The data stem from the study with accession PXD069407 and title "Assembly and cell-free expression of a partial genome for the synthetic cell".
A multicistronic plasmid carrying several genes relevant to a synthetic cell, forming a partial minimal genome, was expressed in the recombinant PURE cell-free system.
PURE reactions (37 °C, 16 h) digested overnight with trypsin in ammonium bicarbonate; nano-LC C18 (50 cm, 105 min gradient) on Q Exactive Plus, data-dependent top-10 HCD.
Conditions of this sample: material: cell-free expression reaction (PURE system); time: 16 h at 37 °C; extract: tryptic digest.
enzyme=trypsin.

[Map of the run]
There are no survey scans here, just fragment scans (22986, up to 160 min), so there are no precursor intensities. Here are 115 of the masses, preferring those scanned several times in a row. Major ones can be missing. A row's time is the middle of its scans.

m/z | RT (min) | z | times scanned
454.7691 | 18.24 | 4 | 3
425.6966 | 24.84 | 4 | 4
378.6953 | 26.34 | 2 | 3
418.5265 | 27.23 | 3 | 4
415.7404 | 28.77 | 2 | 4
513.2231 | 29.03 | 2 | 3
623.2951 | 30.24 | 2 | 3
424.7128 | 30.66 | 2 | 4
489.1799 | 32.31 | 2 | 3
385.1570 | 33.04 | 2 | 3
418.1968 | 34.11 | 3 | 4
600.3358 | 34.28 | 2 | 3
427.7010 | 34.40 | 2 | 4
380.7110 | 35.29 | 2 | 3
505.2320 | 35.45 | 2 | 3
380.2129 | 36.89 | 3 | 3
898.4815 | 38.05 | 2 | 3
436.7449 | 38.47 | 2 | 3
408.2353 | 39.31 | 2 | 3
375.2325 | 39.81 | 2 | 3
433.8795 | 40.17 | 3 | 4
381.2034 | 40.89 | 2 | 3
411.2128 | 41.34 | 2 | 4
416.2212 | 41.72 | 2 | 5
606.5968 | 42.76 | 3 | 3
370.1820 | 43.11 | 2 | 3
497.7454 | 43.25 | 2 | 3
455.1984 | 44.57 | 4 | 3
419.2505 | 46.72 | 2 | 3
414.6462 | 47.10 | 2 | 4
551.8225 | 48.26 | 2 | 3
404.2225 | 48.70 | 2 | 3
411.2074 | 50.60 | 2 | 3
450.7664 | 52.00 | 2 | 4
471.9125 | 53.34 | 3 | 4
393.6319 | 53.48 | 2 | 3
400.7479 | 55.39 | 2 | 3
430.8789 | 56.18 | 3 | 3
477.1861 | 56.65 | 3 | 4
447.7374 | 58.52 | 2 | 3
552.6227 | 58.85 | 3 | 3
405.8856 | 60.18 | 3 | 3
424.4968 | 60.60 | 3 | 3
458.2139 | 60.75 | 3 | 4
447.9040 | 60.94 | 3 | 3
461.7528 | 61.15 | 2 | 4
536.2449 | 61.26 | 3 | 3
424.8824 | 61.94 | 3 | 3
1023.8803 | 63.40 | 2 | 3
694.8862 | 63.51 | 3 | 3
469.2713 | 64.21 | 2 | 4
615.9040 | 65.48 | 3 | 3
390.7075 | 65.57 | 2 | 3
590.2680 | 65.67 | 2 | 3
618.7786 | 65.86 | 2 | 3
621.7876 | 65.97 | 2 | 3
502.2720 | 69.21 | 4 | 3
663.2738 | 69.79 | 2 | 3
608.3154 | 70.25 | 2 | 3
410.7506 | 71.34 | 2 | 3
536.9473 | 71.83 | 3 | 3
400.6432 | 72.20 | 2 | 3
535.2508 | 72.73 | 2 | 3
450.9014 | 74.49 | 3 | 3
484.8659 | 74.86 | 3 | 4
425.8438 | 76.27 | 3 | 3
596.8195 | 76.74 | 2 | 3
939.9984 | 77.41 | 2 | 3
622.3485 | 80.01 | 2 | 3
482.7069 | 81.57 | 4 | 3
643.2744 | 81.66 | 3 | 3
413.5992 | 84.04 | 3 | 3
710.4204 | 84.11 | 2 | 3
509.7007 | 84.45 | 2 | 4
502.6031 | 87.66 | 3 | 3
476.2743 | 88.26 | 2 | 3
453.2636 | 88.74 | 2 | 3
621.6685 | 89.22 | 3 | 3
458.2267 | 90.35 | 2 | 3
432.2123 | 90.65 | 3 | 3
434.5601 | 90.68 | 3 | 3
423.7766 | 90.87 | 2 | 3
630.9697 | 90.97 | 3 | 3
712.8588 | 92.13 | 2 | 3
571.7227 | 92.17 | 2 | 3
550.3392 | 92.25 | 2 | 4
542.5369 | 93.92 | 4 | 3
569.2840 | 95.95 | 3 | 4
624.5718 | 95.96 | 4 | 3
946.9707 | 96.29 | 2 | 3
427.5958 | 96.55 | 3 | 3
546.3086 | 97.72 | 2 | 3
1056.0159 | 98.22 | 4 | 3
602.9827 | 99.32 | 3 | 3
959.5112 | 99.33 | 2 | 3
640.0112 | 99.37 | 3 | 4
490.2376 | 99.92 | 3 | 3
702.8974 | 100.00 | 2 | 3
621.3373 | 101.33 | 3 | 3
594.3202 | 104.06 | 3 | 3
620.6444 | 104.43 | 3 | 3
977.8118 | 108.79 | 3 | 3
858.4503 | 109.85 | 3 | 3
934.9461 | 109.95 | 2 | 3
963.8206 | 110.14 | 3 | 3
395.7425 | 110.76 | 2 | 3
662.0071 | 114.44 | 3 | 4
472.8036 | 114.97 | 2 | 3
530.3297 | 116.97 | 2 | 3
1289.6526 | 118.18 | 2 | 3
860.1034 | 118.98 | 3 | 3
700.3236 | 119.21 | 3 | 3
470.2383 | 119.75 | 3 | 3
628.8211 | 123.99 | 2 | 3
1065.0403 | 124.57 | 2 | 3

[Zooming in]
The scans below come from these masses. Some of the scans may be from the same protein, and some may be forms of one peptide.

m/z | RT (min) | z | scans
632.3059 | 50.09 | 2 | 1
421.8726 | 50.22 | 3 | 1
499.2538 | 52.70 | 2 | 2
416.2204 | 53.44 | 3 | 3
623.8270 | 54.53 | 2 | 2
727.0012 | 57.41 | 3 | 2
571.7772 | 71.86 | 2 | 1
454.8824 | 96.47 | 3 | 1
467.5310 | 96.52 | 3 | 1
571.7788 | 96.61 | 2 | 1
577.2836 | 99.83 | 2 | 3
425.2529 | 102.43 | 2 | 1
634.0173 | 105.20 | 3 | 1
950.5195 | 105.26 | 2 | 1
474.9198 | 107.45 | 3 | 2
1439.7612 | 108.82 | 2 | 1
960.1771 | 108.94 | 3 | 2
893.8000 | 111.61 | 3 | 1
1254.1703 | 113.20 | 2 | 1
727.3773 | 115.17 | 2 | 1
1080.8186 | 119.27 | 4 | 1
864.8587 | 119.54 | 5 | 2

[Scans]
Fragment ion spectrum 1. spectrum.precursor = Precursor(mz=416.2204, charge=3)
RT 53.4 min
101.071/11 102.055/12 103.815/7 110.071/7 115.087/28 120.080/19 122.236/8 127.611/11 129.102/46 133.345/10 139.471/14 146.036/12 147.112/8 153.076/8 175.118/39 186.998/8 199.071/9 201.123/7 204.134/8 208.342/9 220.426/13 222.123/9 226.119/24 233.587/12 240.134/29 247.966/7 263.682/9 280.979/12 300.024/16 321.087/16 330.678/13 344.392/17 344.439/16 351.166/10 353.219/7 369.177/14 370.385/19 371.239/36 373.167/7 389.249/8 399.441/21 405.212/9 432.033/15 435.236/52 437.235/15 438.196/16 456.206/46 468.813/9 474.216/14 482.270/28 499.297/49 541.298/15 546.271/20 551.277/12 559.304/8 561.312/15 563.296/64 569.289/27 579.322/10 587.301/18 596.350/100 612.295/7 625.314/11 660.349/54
Candidate sequences:
#1 EKESLPQM(ox)LR, secure, 99%
Peaks accounted for:
y1 +R 175.118
y3 +M(ox)L 435.236
y4 +Q 563.296
y5 +P 660.349
y5^2 330.678
y9^2 559.304
b4 474.216
b5 +L 587.301
y3-CH4SO 371.239
y4-CH4SO 499.297
y4-NH3 546.271
y5-CH4SO 596.350
b2-H2O 240.134
b3-H2O 369.177
b4-H2O 456.206
b5-H2O 569.289
a1 102.055
imm(Q) 101.071

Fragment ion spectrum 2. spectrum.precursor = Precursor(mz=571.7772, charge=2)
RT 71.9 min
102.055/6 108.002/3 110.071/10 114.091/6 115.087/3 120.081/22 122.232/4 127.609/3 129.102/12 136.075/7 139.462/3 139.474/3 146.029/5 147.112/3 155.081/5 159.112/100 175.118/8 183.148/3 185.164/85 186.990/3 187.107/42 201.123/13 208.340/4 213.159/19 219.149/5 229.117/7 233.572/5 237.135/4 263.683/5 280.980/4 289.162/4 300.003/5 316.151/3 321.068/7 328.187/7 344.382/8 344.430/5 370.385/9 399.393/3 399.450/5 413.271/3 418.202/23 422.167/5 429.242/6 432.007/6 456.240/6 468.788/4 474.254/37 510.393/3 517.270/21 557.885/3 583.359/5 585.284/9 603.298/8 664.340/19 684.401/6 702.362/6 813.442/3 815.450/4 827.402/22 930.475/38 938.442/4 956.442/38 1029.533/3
Candidate sequences:
#1 SVEYFVEGGR, secure, 99%
Peaks accounted for:
y1 +R 175.118
y3 +GG 289.162
y4 +E 418.202
y5 +V 517.270
y6 +F 664.340
y7 +Y 827.402
y8 +E 956.442
b2 +SV 187.107
b3 +E 316.151
y8-H2O 938.442
a2 159.112
int VE-CO 201.123
int VE 229.117
imm(E) 102.055
imm(F) 120.081
imm(Y) 136.075

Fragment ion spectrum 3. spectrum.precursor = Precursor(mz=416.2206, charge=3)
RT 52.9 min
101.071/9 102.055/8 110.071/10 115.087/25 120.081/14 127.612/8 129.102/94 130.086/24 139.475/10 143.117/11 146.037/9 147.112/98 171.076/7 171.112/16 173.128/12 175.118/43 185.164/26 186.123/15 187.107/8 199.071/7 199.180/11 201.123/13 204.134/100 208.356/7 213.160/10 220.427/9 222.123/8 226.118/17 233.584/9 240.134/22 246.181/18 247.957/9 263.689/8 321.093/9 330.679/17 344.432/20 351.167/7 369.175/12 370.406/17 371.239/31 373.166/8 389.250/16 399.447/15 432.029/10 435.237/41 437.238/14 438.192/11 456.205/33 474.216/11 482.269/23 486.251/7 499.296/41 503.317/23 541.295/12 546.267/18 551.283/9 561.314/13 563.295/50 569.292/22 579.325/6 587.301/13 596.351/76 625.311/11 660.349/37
The same precursor as scan 1. The peaks in common include that scan's b4, b5, y1, y3, y4, y5 and y5^2.
Candidate sequences:
#1 EKESLPQM(ox)LR, secure, 99%
Peaks accounted for:
y1 +R 175.118
y3 +M(ox)L 435.237
y4 +Q 563.295
y5 +P 660.349
y5^2 330.679
b4 474.216
b5 +L 587.301
y3-CH4SO 371.239
y4-CH4SO 499.296
y4-NH3 546.267
y5-CH4SO 596.351
y8-H2O^2 486.251
b2-H2O 240.134
b3-H2O 369.175
b4-H2O 456.205
b5-H2O 569.292
a1 102.055
imm(Q) 101.071

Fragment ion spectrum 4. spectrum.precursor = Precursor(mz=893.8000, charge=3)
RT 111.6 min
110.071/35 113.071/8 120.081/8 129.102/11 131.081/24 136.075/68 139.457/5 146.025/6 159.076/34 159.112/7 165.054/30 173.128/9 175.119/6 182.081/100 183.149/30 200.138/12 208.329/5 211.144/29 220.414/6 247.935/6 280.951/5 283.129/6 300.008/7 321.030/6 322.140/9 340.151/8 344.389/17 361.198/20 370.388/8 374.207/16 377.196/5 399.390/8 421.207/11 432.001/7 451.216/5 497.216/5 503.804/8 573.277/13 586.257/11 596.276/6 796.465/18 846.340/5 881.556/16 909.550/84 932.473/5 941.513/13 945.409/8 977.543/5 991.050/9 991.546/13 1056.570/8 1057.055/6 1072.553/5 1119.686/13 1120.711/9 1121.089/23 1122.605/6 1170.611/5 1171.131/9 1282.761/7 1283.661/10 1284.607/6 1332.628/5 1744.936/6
Candidate sequences:
#1 GGTRPITLIPIYIGYEHVMEVGTY, secure, 99%
Peaks accounted for:
y1 +Y 182.081
y2 +T 283.129
y3 +G 340.151
b8 796.465
b9 +I 909.550
b10^2 +P 503.804
b11 +I 1119.686
b12 +Y 1282.761
b17^2 941.513
b18^2 +V 991.050
b19^2 +M 1056.570
b20^2 +E 1121.089
b21^2 +V 1170.611
y3-H2O 322.140
y4-H2O 421.207
a9 881.556
int GT-CO 131.081
int GT 159.076
int PI-CO 183.149
int PI 211.144
int PIY 374.207
int EHVM 497.216
imm(H) 110.071
imm(Y) 136.075
b18^2 isotope 991.546

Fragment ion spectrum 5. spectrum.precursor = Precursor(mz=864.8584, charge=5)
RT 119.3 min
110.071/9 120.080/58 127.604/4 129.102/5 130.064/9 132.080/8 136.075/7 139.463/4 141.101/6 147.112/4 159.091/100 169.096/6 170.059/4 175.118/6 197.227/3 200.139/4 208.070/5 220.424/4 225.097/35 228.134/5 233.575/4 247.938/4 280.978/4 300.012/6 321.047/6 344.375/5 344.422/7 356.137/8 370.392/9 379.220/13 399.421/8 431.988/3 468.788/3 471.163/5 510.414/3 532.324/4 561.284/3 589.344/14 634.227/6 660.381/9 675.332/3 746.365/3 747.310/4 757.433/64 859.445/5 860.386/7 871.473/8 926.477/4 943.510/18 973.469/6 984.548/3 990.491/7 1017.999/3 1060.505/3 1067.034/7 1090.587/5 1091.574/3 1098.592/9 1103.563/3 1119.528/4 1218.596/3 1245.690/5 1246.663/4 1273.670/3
Candidate sequences:
#1 SHMDYLLLSYVLYHQGLVPPHIAAGINLNFWPAGPIFR, probable, 90%
Peaks accounted for:
y1 +R 175.118
y4 +PIF 532.324
y5 +G 589.344
y6 +A 660.381
y7 +P 757.433
y7^2 379.220
y8 +W 943.510
y9 +F 1090.587
b2 +SH 225.097
b3 +M 356.137
b4 +D 471.163
b5 +Y 634.227
b6 +L 747.310
b7 +L 860.386
b8 +L 973.469
b9 +S 1060.505
b18^2 1067.034
y8-NH3 926.477
int PA-CO 141.101
int PA 169.096
int IN-CO 200.139
int IN 228.134
imm(H) 110.071
imm(F) 120.080
imm(Y) 136.075
imm(W) 159.091

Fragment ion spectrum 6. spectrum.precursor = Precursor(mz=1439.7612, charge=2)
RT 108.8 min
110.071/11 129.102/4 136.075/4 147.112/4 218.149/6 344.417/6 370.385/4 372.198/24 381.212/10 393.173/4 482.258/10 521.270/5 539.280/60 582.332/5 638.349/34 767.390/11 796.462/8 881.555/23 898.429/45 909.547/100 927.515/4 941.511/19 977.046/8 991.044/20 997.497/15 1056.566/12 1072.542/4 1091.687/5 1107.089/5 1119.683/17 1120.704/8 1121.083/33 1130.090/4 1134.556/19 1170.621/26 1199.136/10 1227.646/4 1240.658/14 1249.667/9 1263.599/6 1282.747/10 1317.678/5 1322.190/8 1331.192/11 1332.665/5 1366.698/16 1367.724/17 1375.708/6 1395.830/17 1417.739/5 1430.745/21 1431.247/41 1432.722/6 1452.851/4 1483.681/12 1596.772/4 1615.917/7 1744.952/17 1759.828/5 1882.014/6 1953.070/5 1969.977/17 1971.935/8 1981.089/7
Relative to scan 4, the neutral mass is about 199.13 Da heavier. Shared peaks include that scan's b9, b11, b12, b17^2, b18^2, b19^2, b20^2 and b21^2. Shifted by that mass: that scan's y1 to 381.212 (y3 here), y2 to 482.258 (y4 here), y3 to 539.280 (y5 here).
Candidate sequences:
#1 GGTRPITLIPIYIGYEHVMEVGTYAK, secure, 99%
Peaks accounted for:
y1 +K 147.112
y2 +A 218.149
y3 +Y 381.212
y4 +T 482.258
y5 +G 539.280
y6 +V 638.349
y7 +E 767.390
y8 +M 898.429
y9 +V 997.497
y10 +H 1134.556
y11 +E 1263.599
y13 +GY 1483.681
y14 +I 1596.772
y15 +Y 1759.828
y17 +PI 1969.977
b4 372.198
b6 +PI 582.332
b8 +TL 796.462
b9 +I 909.547
b11 +PI 1119.683
b12 +Y 1282.747
b13 +I 1395.830
b14 +G 1452.851
b15 +Y 1615.917
b16 +E 1744.952
b17 +H 1882.014
b17^2 941.511
b18 +V 1981.089
b18^2 991.044
b19^2 +M 1056.566
b20^2 +E 1121.083
b21^2 +V 1170.621
b22^2 +G 1199.136
b24^2 +TY 1331.192
b25^2 +A 1366.698
y1-H2O 129.102
y5-H2O 521.270
b23-H2O^2 1240.658
b24-H2O^2 1322.190
a9 881.555
a11 1091.687
precursor-H2O^2 1430.745
precursor-NH3^2 1431.247
int GTYA 393.173
imm(H) 110.071
imm(Y) 136.075

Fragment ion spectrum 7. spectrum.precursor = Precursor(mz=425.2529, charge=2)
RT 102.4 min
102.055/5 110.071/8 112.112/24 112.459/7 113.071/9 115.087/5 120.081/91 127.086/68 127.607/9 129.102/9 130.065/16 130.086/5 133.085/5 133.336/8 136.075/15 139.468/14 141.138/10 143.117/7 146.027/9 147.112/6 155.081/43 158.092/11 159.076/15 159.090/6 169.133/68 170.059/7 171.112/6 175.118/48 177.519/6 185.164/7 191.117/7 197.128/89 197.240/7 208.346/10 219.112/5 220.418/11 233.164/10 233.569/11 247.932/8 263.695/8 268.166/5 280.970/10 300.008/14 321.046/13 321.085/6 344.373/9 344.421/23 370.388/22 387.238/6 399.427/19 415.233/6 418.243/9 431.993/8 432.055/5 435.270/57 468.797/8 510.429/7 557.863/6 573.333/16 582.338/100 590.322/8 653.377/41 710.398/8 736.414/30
Candidate sequences:
#1 (+26)-LGAFFIR, favoured, 80%
Peaks accounted for:
y1 +R 175.118
y3 +FI 435.270
y4 +F 582.338
y5 +A 653.377
y6 +G 710.398
b2 +(+26)-LG 197.128
b3 +A 268.166
b4 +F 415.233
y1-NH3 158.092
y3-NH3 418.243
a1 112.112
a2 169.133
a4 387.238
int AF-CO 191.117
int AF 219.112
imm(F) 120.081

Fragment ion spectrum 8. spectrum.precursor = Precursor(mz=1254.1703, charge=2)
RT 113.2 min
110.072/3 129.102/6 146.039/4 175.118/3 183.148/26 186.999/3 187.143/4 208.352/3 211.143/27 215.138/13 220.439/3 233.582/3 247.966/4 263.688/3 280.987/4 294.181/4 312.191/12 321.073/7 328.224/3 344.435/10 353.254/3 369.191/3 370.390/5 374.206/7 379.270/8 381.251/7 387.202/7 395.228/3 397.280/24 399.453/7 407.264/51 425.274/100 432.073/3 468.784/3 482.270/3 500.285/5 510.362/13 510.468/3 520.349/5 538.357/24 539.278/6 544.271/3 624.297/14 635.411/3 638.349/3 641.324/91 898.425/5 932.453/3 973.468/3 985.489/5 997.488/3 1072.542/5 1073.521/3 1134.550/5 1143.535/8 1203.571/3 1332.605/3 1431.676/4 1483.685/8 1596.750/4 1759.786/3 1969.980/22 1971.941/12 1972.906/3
Compared with scan 6, this peptide measures about 371.18 Da lighter. The peaks in common include that scan's y5, y6, y8, y9, y10, y13, y14 and y17. Moved by the same mass: that scan's b6 to 211.143 (b2 here), b8 to 425.274 (b4 here), b9 to 538.357 (b5 here).
Candidate sequences:
#1 PITLIPIYIGYEHVMEVGTYAK, secure, 99%
Peaks accounted for:
y5 539.278
y6 +V 638.349
y8 +ME 898.425
y9 +V 997.488
y10 +H 1134.550
y13 +GYE 1483.685
y14 +I 1596.750
y17 +PIY 1969.980
y17^2 985.489
b2 +PI 211.143
b3 +T 312.191
b4 +L 425.274
b5 +I 538.357
b6 +P 635.411
y1-H2O 129.102
b3-H2O 294.181
b4-H2O 407.264
b5-H2O 520.349
a2 183.148
a4 397.280
a5 510.362
int IT-CO 187.143
int IT 215.138
int ITL 328.224
int PIY 374.206
imm(H) 110.072

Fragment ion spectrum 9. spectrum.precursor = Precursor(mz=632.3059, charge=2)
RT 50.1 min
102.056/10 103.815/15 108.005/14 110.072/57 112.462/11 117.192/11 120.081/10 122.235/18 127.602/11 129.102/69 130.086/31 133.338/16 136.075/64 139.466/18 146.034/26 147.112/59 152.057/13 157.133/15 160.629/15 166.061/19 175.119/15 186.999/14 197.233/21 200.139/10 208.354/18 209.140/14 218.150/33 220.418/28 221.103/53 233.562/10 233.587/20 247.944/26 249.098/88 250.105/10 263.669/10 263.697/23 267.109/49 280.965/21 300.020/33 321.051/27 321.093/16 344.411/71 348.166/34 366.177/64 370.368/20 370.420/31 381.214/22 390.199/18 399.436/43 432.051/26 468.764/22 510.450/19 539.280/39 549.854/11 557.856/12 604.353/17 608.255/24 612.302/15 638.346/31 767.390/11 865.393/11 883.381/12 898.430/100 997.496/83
Compared with scan 8, this peptide measures about 1243.73 Da lighter. The peaks in common include that scan's y5, y6, y8 and y9.
Candidate sequences:
#1 EHVMEVGTYAK, secure, 99%
Peaks accounted for:
y1 +K 147.112
y2 +A 218.150
y3 +Y 381.214
y5 +GT 539.280
y6 +V 638.346
y7 +E 767.390
y8 +M 898.430
y9 +V 997.496
b2 +EH 267.109
b3 +V 366.177
b8 883.381
y1-H2O 129.102
y1-NH3 130.086
y2-H2O 200.139
b2-H2O 249.098
b3-H2O 348.166
b5-H2O 608.255
b8-H2O 865.393
a1 102.056
imm(H) 110.072
imm(Y) 136.075

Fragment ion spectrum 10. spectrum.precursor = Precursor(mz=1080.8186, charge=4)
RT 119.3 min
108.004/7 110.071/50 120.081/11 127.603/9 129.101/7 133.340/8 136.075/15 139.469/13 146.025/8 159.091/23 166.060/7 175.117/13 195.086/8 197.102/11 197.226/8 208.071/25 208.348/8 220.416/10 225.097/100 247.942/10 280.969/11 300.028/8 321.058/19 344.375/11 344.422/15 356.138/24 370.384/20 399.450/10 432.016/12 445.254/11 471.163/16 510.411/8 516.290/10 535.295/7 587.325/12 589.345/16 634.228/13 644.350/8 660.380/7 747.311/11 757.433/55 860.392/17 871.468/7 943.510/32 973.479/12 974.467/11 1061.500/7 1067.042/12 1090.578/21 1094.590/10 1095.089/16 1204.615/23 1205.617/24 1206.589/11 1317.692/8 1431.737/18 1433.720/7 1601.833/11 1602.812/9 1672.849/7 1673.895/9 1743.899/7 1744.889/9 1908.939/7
Same neutral mass as scan 5, in a different charge state and at about the same time. Shared peaks include that scan's b8, b18^2, y1, y5, y6, y7, y8 and y9.
Candidate sequences:
#1 SHMDYLLLSYVLYHQGLVPPHIAAGINLNFWPAGPIFR, secure, 99%
Peaks accounted for:
y1 +R 175.117
y5 589.345
y6 +A 660.380
y7 +P 757.433
y8 +W 943.510
y9 +F 1090.578
y10 +N 1204.615
y11 +L 1317.692
y12 +N 1431.737
y14 +GI 1601.833
y16 +AA 1743.899
y20^2 1094.590
b2 +SH 225.097
b3 +M 356.138
b4 +D 471.163
b5 +Y 634.228
b6 +L 747.311
b7 +L 860.392
b8 +L 973.479
b18^2 1067.042
a2 197.102
int PPHI 445.254
int PPHIA 516.290
int PPHIAA 587.325
imm(H) 110.071
imm(F) 120.081
imm(Y) 136.075
imm(W) 159.091
y20^2 isotope 1095.089
y10 isotope 1205.617
y16 isotope 1744.889

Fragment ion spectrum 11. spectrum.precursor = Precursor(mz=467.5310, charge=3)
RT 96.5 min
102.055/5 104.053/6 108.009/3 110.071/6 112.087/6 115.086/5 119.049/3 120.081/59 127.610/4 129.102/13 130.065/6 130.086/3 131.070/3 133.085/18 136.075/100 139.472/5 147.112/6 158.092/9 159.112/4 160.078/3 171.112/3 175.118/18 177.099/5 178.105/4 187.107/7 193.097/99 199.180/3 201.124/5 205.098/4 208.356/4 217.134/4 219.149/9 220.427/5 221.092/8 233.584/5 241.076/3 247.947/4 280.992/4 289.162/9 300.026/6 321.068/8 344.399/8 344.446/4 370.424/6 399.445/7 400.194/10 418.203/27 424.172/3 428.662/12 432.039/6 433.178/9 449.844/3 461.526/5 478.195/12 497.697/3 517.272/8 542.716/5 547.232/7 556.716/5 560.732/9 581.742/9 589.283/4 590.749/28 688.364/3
Compared with scan 2, the neutral mass is about 258.03 Da heavier. Recurring here: scan 2's y1, y3, y4 and y5.
Candidate sequences:
#1 GYSVEYFVEGGR with a calcium ion in place of two protons (+37.947 Da) (unlocalised), probable, 90%
Peaks accounted for:
y1 +R 175.118
y3 +GG 289.162
y4 +E 418.203
y5 +V 517.272
y8^2 +E(ca)YF 497.697
y9^2 +V 547.232
y10^2 +S 590.749
b2 +GY 221.092
y1-NH3 158.092
y4-H2O 400.194
y10-H2O^2 581.742
a2 193.097
precursor-H2O^3 461.526
int SV-CO 159.112
int SV 187.107
imm(E) 102.055
imm(R-NH3) 112.087
imm(F) 120.081
imm(Y) 136.075

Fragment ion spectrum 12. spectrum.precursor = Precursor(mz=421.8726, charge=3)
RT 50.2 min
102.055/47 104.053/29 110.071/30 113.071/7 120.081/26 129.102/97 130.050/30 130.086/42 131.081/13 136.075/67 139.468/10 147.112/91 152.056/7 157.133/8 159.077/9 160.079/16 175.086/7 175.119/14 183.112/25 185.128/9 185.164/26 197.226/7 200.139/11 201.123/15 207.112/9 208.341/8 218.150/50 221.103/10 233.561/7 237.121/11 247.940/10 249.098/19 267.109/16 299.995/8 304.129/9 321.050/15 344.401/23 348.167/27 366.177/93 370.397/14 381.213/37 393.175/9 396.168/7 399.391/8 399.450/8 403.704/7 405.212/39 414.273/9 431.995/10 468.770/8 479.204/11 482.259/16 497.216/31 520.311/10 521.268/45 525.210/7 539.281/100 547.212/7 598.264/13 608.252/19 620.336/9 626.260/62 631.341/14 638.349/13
The same neutral mass as scan 9, in a different charge state and at about the same time. The peaks in common include scan 9's b2, b3, y1, y2, y3, y5 and y6.
Candidate sequences:
#1 EHVMEVGTYAK, secure, 99%
Peaks accounted for:
y1 +K 147.112
y2 +A 218.150
y3 +Y 381.213
y4 +T 482.259
y5 +G 539.281
y6 +V 638.349
b2 +EH 267.109
b3 +V 366.177
b4 +M 497.216
b5 +E 626.260
y1-H2O 129.102
y1-NH3 130.086
y2-H2O 200.139
y2-NH3 201.123
y5-H2O 521.268
y6-H2O 620.336
b2-H2O 249.098
b3-H2O 348.167
b4-H2O 479.204
b5-H2O 608.252
a1 102.055
a5 598.264
int GT-CO 131.081
int GT 159.077
int GTYA 393.175
imm(M) 104.053
imm(H) 110.071
imm(Y) 136.075

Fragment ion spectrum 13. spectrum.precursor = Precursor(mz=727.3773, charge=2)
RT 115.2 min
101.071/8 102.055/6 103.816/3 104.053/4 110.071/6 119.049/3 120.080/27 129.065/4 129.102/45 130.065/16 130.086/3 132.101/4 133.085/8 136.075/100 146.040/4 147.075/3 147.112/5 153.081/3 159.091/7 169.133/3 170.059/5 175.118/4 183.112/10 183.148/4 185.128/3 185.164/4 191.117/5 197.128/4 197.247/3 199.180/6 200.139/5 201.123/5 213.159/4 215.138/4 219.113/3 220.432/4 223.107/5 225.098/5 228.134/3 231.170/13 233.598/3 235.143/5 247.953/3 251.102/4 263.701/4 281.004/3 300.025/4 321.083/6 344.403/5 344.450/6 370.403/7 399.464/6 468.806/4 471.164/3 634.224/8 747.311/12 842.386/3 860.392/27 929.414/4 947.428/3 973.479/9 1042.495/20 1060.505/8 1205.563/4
Against scan 10, this peptide measures about 2866.51 Da lighter. The peaks in common include that scan's b2, b4, b5, b6, b7 and b8.
Candidate sequences:
#1 SHMDYLLLSYVL, secure, 99%
Peaks accounted for:
y1 +L 132.101
y2 +V 231.170
b2 +SH 225.098
b4 +MD 471.164
b5 +Y 634.224
b6 +L 747.311
b7 +L 860.392
b8 +L 973.479
b9 +S 1060.505
y2-H2O 213.159
b7-H2O 842.386
b9-H2O 1042.495
b10-H2O 1205.563
int LS-H2O 183.112
int LS 201.123
int SY-CO 223.107
int SY 251.102
imm(M) 104.053
imm(H) 110.071
imm(Y) 136.075

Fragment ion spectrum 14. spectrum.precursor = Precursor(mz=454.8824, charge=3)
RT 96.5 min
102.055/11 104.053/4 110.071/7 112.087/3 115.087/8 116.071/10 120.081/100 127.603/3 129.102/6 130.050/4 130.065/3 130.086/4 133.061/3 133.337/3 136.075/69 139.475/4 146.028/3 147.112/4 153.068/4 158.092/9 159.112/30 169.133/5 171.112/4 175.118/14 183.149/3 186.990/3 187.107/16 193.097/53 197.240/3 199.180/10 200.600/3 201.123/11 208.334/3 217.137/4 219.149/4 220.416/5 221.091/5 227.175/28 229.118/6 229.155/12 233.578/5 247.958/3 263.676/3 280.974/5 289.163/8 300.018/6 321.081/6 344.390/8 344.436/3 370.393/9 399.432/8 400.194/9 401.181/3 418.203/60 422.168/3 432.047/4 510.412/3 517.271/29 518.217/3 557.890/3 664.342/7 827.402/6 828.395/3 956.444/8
Against scan 11, the neutral mass is about 37.95 Da lighter. The peaks in common include that scan's b2, y1, y3, y4 and y5.
Candidate sequences:
#1 GYSVEYFVEGGR, secure, 99%
Peaks accounted for:
y1 +R 175.118
y3 +GG 289.163
y4 +E 418.203
y5 +V 517.271
y6 +F 664.342
y7 +Y 827.402
y8 +E 956.444
b2 +GY 221.091
y1-NH3 158.092
y4-H2O 400.194
y4-NH3 401.181
y4-H2O^2 200.600
a2 193.097
int SV-CO 159.112
int SV 187.107
int VE-CO 201.123
int VE 229.118
imm(E) 102.055
imm(R-NH3) 112.087
imm(F) 120.081
imm(Y) 136.075

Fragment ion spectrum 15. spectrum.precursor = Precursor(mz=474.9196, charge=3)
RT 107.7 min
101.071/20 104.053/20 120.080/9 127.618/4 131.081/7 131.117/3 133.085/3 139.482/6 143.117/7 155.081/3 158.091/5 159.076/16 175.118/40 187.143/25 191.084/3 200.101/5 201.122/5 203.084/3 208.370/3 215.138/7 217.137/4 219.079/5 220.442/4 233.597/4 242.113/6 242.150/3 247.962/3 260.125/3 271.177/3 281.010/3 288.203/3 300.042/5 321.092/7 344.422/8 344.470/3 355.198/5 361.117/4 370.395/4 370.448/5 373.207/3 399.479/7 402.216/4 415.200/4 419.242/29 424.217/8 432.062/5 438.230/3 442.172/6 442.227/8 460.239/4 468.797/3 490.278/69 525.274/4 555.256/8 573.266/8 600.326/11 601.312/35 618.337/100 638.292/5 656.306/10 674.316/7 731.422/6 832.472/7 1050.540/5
Candidate sequences:
#1 TGTLSMTIQAMLR, secure, 99%
Peaks accounted for:
y1 +R 175.118
y2 +L 288.203
y3 +M 419.242
y4 +A 490.278
y5 +Q 618.337
y6 +I 731.422
y7 +T 832.472
y9 +SM 1050.540
b2 +TG 159.076
b3 +T 260.125
b4 +L 373.207
b5 +S 460.239
y1-NH3 158.091
y2-NH3 271.177
y3-NH3 402.216
y5-NH3 601.312
b3-H2O 242.113
b4-H2O 355.198
b5-H2O 442.227
b6-H2O 573.266
b7-H2O 674.316
a2 131.081
int TL-CO 187.143
int SM-CO 191.084
int QA 200.101
int LS 201.122
int AM 203.084
int TL 215.138
int SM 219.079
int IQ 242.150
imm(Q) 101.071
imm(M) 104.053

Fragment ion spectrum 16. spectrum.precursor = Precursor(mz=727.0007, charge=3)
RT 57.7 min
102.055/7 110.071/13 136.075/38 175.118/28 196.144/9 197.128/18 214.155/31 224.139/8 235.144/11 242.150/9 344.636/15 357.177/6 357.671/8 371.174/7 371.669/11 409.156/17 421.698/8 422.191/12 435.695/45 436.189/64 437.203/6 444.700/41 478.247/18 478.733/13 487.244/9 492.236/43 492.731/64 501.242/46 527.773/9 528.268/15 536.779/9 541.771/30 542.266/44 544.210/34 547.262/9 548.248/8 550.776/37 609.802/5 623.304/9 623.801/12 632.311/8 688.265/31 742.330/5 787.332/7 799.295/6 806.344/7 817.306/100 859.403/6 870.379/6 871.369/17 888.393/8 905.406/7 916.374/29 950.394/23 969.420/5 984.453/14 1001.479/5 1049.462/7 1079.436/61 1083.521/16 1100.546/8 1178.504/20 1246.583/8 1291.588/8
Candidate sequences:
#1 QLAHDGHELVYVPC(gsh)HR, uncertain, 40%
Peaks accounted for:
y1 +R 175.118
y4 +PC(gsh)H 817.306
y4^2 409.156
y5 +V 916.374
y6 +Y 1079.436
y7 +V 1178.504
y8 +L 1291.588
y14^2 969.420
b2 +QL 242.150
b8 888.393
b8^2 444.700
b9 +L 1001.479
b9^2 501.242
b10 +V 1100.546
b10^2 550.776
b11^2 +Y 632.311
y4-H2O 799.295
b2-H2O 224.139
b5-H2O 547.262
b5-NH3 548.248
b7-NH3 742.330
b7-H2O^2 371.174
b7-NH3^2 371.669
b8-H2O 870.379
b8-NH3 871.369
b8-H2O^2 435.695
b8-NH3^2 436.189
b9-NH3 984.453
b9-H2O^2 492.236
b9-NH3^2 492.731
b10-NH3 1083.521
b10-H2O^2 541.771
b10-NH3^2 542.266
b11-NH3 1246.583
b11-H2O^2 623.304
a2 214.155
int VP 197.128
imm(E) 102.055
imm(H) 110.071
imm(Y) 136.075
b11-H2O^2 isotope 623.801

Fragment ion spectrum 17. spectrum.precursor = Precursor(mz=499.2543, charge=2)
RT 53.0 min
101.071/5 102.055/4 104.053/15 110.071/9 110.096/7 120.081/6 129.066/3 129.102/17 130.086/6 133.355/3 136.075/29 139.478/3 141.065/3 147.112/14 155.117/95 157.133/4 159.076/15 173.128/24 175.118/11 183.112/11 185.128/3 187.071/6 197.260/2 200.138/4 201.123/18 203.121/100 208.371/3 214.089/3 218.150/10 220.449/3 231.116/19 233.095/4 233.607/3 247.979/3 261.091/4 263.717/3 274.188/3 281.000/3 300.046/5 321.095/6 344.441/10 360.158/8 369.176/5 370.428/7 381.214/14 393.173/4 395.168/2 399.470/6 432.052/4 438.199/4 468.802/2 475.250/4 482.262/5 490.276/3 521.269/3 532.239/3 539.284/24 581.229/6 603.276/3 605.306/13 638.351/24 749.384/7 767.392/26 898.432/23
Against scan 12, this peptide measures about 266.10 Da lighter. The peaks in common include scan 12's y1, y2, y3, y4, y5 and y6. Shifted by that mass: scan 12's b4 to 231.116 (b2 here), b5 to 360.158 (b3 here).
Candidate sequences:
#1 VMEVGTYAK, secure, 99%
Peaks accounted for:
y1 +K 147.112
y2 +A 218.150
y3 +Y 381.214
y4 +T 482.262
y5 +G 539.284
y6 +V 638.351
y7 +E 767.392
y8 +M 898.432
b2 +VM 231.116
b3 +E 360.158
y1-H2O 129.102
y1-NH3 130.086
y2-H2O 200.138
y2-NH3 201.123
y5-H2O 521.269
y7-H2O 749.384
a2 203.121
int GT-H2O 141.065
int GT 159.076
int ME-CO 233.095
int ME 261.091
imm(E) 102.055
imm(M) 104.053
imm(Y) 136.075

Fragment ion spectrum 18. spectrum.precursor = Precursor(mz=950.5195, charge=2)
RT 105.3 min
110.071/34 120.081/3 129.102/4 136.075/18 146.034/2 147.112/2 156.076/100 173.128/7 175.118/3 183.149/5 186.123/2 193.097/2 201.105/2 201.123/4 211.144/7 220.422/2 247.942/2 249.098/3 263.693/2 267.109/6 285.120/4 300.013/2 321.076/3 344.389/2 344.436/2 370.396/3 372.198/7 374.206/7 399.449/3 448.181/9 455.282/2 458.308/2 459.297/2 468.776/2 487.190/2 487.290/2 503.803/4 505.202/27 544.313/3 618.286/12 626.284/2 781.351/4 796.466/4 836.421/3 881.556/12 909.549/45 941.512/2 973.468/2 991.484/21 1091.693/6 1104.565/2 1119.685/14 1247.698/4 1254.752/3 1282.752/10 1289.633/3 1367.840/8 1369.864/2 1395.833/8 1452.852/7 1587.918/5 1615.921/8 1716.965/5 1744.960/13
Against scan 4, the neutral mass is about 779.35 Da lighter. The peaks in common include scan 4's b8, b9, b10^2, b11 and b12.
Candidate sequences:
#1 GGTRPITLIPIYIGYEH, secure, 99%
Peaks accounted for:
y1 +H 156.076
y2 +E 285.120
y3 +Y 448.181
y4 +G 505.202
y5 +I 618.286
y6 +Y 781.351
y8 +PI 991.484
y9 +I 1104.565
b4 372.198
b8 796.466
b9 +I 909.549
b9^2 455.282
b10^2 +P 503.803
b11 +I 1119.685
b12 +Y 1282.752
b13 +I 1395.833
b14 +G 1452.852
b15 +Y 1615.921
b16 +E 1744.960
y2-H2O 267.109
y4-H2O 487.190
y8-H2O 973.468
a9 881.556
a11 1091.693
a12 1254.752
a13 1367.840
a15 1587.918
a16 1716.965
precursor-H2O^2 941.512
int PI-CO 183.149
int PI 211.144
int PIY 374.206
int IPIY 487.290
int PIYIG 544.313
imm(H) 110.071
imm(Y) 136.075

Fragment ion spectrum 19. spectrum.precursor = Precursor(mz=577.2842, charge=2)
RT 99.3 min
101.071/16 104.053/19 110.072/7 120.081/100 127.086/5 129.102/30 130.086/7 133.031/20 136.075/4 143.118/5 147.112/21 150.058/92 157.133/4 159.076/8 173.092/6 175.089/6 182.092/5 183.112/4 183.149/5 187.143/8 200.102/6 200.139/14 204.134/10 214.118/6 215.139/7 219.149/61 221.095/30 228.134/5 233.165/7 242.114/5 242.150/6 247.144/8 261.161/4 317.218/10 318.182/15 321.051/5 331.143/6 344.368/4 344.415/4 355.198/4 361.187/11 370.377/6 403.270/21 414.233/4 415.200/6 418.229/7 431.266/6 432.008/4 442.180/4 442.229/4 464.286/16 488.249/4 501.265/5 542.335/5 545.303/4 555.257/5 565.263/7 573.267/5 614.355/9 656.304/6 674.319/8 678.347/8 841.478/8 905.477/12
Against scan 15, the neutral mass is about 269.18 Da lighter. Recurring here: that scan's b2. Moved by the same mass: scan 15's y3 to 150.058 (y1 here), y4 to 221.095 (y2 here).
Candidate sequences:
#1 TGTLSMTIQAM, favoured, 70%
Peaks accounted for:
y1 +M 150.058
y2 +A 221.095
b2 +TG 159.076
y3-H2O 331.143
b3-H2O 242.114
b4-H2O 355.198
b5-H2O 442.229
b6-H2O 573.267
b7-H2O 674.319
int TIQA 414.233
imm(Q) 101.071
imm(M) 104.053

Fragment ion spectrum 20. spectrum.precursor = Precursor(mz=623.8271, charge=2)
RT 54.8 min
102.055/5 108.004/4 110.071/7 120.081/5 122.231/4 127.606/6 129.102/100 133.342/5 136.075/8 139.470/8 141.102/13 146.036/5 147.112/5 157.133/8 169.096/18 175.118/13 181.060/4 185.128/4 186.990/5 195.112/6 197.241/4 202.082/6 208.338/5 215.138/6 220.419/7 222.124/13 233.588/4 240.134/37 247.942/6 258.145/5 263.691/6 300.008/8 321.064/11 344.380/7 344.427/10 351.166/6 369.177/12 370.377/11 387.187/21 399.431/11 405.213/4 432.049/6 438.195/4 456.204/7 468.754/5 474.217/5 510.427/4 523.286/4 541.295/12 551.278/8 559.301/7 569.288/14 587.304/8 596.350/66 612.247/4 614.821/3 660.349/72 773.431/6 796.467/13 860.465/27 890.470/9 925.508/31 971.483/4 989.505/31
The same neutral mass as scan 1, in a different charge state. The peaks in common include that scan's b4, b5, y1, y5 and y9^2.
Candidate sequences:
#1 EKESLPQM(ox)LR, secure, 99%
Peaks accounted for:
y1 +R 175.118
y5 660.349
y6 +L 773.431
y7 +S 860.465
y8 +E 989.505
y9^2 +K 559.301
b2 +EK 258.145
b3 +E 387.187
b4 +S 474.217
b5 +L 587.304
y5-CH4SO 596.350
y7-CH4SO 796.467
y8-CH4SO 925.508
y8-H2O 971.483
b2-H2O 240.134
b3-H2O 369.177
b4-H2O 456.204
b5-H2O 569.288
a1 102.055
precursor-H2O^2 614.821

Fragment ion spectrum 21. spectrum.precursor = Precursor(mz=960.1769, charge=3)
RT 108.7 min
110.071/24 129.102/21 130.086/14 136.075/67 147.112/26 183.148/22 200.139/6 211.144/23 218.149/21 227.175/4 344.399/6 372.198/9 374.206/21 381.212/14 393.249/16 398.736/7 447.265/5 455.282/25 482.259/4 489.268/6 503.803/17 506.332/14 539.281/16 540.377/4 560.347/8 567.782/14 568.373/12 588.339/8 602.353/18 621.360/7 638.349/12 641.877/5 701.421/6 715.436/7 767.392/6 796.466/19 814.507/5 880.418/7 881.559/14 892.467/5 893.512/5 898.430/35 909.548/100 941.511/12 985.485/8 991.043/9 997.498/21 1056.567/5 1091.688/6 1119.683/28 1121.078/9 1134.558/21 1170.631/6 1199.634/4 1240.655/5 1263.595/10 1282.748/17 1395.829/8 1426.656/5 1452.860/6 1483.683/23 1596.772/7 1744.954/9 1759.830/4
The same neutral mass as scan 6, in a different charge state and at about the same time. Recurring here: that scan's y7, y8, y9, y10, y11, y13, y14 and y15.
Candidate sequences:
#1 GGTRPITLIPIYIGYEHVMEVGTYAK, secure, 99%
Peaks accounted for:
y1 +K 147.112
y2 +A 218.149
y3 +Y 381.212
y4 +T 482.259
y5 +G 539.281
y6 +V 638.349
y7 +E 767.392
y8 +M 898.430
y9 +V 997.498
y10 +H 1134.558
y10^2 567.782
y11 +E 1263.595
y12 +Y 1426.656
y13 +G 1483.683
y14 +I 1596.772
y15 +Y 1759.830
y15^2 880.418
y17^2 +PI 985.485
b4 372.198
b8 796.466
b8^2 398.736
b9 +I 909.548
b9^2 455.282
b10^2 +P 503.803
b11 +I 1119.683
b11^2 560.347
b12 +Y 1282.748
b12^2 641.877
b13 +I 1395.829
b14 +G 1452.860
b16 +YE 1744.954
b17^2 +H 941.511
b18^2 +V 991.043
b19^2 +M 1056.567
b20^2 +E 1121.078
y1-H2O 129.102
y1-NH3 130.086
y2-H2O 200.139
b23-H2O^2 1240.655
a9 881.559
a11 1091.688
int PI-CO 183.148
int PI 211.144
int LI 227.175
int PIY 374.206
imm(H) 110.071
imm(Y) 136.075

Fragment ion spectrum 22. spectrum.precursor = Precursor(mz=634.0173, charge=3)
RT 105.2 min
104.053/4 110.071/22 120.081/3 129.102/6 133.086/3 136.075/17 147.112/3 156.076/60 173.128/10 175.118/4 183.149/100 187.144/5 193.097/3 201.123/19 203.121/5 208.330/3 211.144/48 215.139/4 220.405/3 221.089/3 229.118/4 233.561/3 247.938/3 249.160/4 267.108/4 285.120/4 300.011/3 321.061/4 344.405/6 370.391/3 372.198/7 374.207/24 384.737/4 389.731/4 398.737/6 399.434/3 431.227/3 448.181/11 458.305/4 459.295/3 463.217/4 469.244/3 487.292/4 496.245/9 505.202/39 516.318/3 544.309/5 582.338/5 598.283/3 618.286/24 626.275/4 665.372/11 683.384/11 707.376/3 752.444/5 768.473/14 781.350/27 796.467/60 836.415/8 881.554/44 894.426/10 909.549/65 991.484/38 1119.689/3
Same neutral mass as scan 18, at another charge and at about the same time. Shared peaks include scan 18's b11, y1, y2, y3, y4, y5, y6 and y8.
Candidate sequences:
#1 GGTRPITLIPIYIGYEH, secure, 99%
Peaks accounted for:
y1 +H 156.076
y2 +E 285.120
y3 +Y 448.181
y4 +G 505.202
y5 +I 618.286
y6 +Y 781.350
y7 +I 894.426
y8 +P 991.484
y8^2 496.245
b4 372.198
b5 +P 469.244
b6 +I 582.338
b7 +T 683.384
b8 +L 796.467
b8^2 398.737
b9 +I 909.549
b11 +PI 1119.689
y2-H2O 267.108
b7-H2O 665.372
b8-H2O^2 389.731
a8 768.473
a9 881.554
int PI-CO 183.149
int IT-CO 187.144
int PI 211.144
int IT 215.139
int PIY 374.207
int IGYE 463.217
int IPIY 487.292
int PIYIG 544.309
int PIYIGY 707.376
imm(H) 110.071
imm(Y) 136.075

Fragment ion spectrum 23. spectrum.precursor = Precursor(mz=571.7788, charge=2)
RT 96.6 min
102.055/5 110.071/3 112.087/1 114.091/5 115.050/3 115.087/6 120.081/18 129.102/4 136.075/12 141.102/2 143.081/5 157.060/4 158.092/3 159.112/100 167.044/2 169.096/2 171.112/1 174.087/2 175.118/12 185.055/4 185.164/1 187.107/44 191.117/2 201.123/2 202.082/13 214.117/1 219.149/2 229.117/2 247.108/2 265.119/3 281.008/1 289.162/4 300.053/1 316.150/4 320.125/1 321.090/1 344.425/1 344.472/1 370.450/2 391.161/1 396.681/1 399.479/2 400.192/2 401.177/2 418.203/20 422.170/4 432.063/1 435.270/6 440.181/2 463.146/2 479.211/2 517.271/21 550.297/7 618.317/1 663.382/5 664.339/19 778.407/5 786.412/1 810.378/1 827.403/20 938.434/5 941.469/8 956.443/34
The same precursor as scan 2, but 25 min later. The peaks in common include scan 2's b3, y1, y3, y4, y5, y6, y7 and y8.
Candidate sequences:
#1 SVEYFVEGGR, secure, 99%
Peaks accounted for:
y1 +R 175.118
y3 +GG 289.162
y4 +E 418.203
y5 +V 517.271
y6 +F 664.339
y7 +Y 827.403
y8 +E 956.443
b2 +SV 187.107
b3 +E 316.150
b4 +Y 479.211
y1-NH3 158.092
y4-H2O 400.192
y4-NH3 401.177
y7-NH3 810.378
y8-H2O 938.434
b2-H2O 169.096
a2 159.112
int GG 115.050
int VE-CO 201.123
int VE 229.117
int EYF-H2O 422.170
int EYF 440.181
imm(E) 102.055
imm(R-NH3) 112.087
imm(F) 120.081
imm(Y) 136.075

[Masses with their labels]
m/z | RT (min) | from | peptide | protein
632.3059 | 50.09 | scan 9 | EHVMEVGTYAK | plsB
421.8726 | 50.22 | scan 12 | EHVMEVGTYAK | plsB
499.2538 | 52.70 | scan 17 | VMEVGTYAK | plsB
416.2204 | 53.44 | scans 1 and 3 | EKESLPQM(ox)LR | plsB
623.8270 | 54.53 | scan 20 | EKESLPQM(ox)LR | plsB
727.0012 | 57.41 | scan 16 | QLAHDGHELVYVPC(gsh)HR (only a guess) | plsB, if the peptide is right
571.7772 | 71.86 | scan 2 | SVEYFVEGGR | plsB
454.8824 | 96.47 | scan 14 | GYSVEYFVEGGR | plsB
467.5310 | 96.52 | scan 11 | GYSVEYFVEGGR with a calcium ion in place of two protons (+37.947 Da) (unlocalised) | plsB
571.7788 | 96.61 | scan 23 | SVEYFVEGGR | plsB
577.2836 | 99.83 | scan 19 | TGTLSMTIQAM (uncertain) | plsB, if the peptide is right
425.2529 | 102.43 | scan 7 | (+26)-LGAFFIR (uncertain) | plsB, if the peptide is right
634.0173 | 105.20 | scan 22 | GGTRPITLIPIYIGYEH | plsB
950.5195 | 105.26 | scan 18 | GGTRPITLIPIYIGYEH | plsB
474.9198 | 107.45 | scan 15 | TGTLSMTIQAMLR | plsB
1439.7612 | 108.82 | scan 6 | GGTRPITLIPIYIGYEHVMEVGTYAK | plsB
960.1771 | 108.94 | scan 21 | GGTRPITLIPIYIGYEHVMEVGTYAK | plsB
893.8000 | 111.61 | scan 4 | GGTRPITLIPIYIGYEHVMEVGTY | plsB
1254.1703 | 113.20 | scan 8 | PITLIPIYIGYEHVMEVGTYAK | plsB
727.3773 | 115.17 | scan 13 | SHMDYLLLSYVL | plsB
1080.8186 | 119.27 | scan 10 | SHMDYLLLSYVLYHQGLVPPHIAAGINLNFWPAGPIFR | plsB
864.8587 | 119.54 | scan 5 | SHMDYLLLSYVLYHQGLVPPHIAAGINLNFWPAGPIFR | plsB

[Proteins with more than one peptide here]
- Scans 1, 2, 3, 4, 5, 6, 8, 9, 10, 11, 12, 13, 14, 15, 17, 18, 20, 21, 22 and 23: 12 peptides of Glycerol-3-phosphate acyltransferase (plsB, P0A7A7, Escherichia coli). These scans cover residues 308-345, 377-388, 399-437 and 445-454 of its 807 residues. Scans 7, 16 and 19 may belong here too.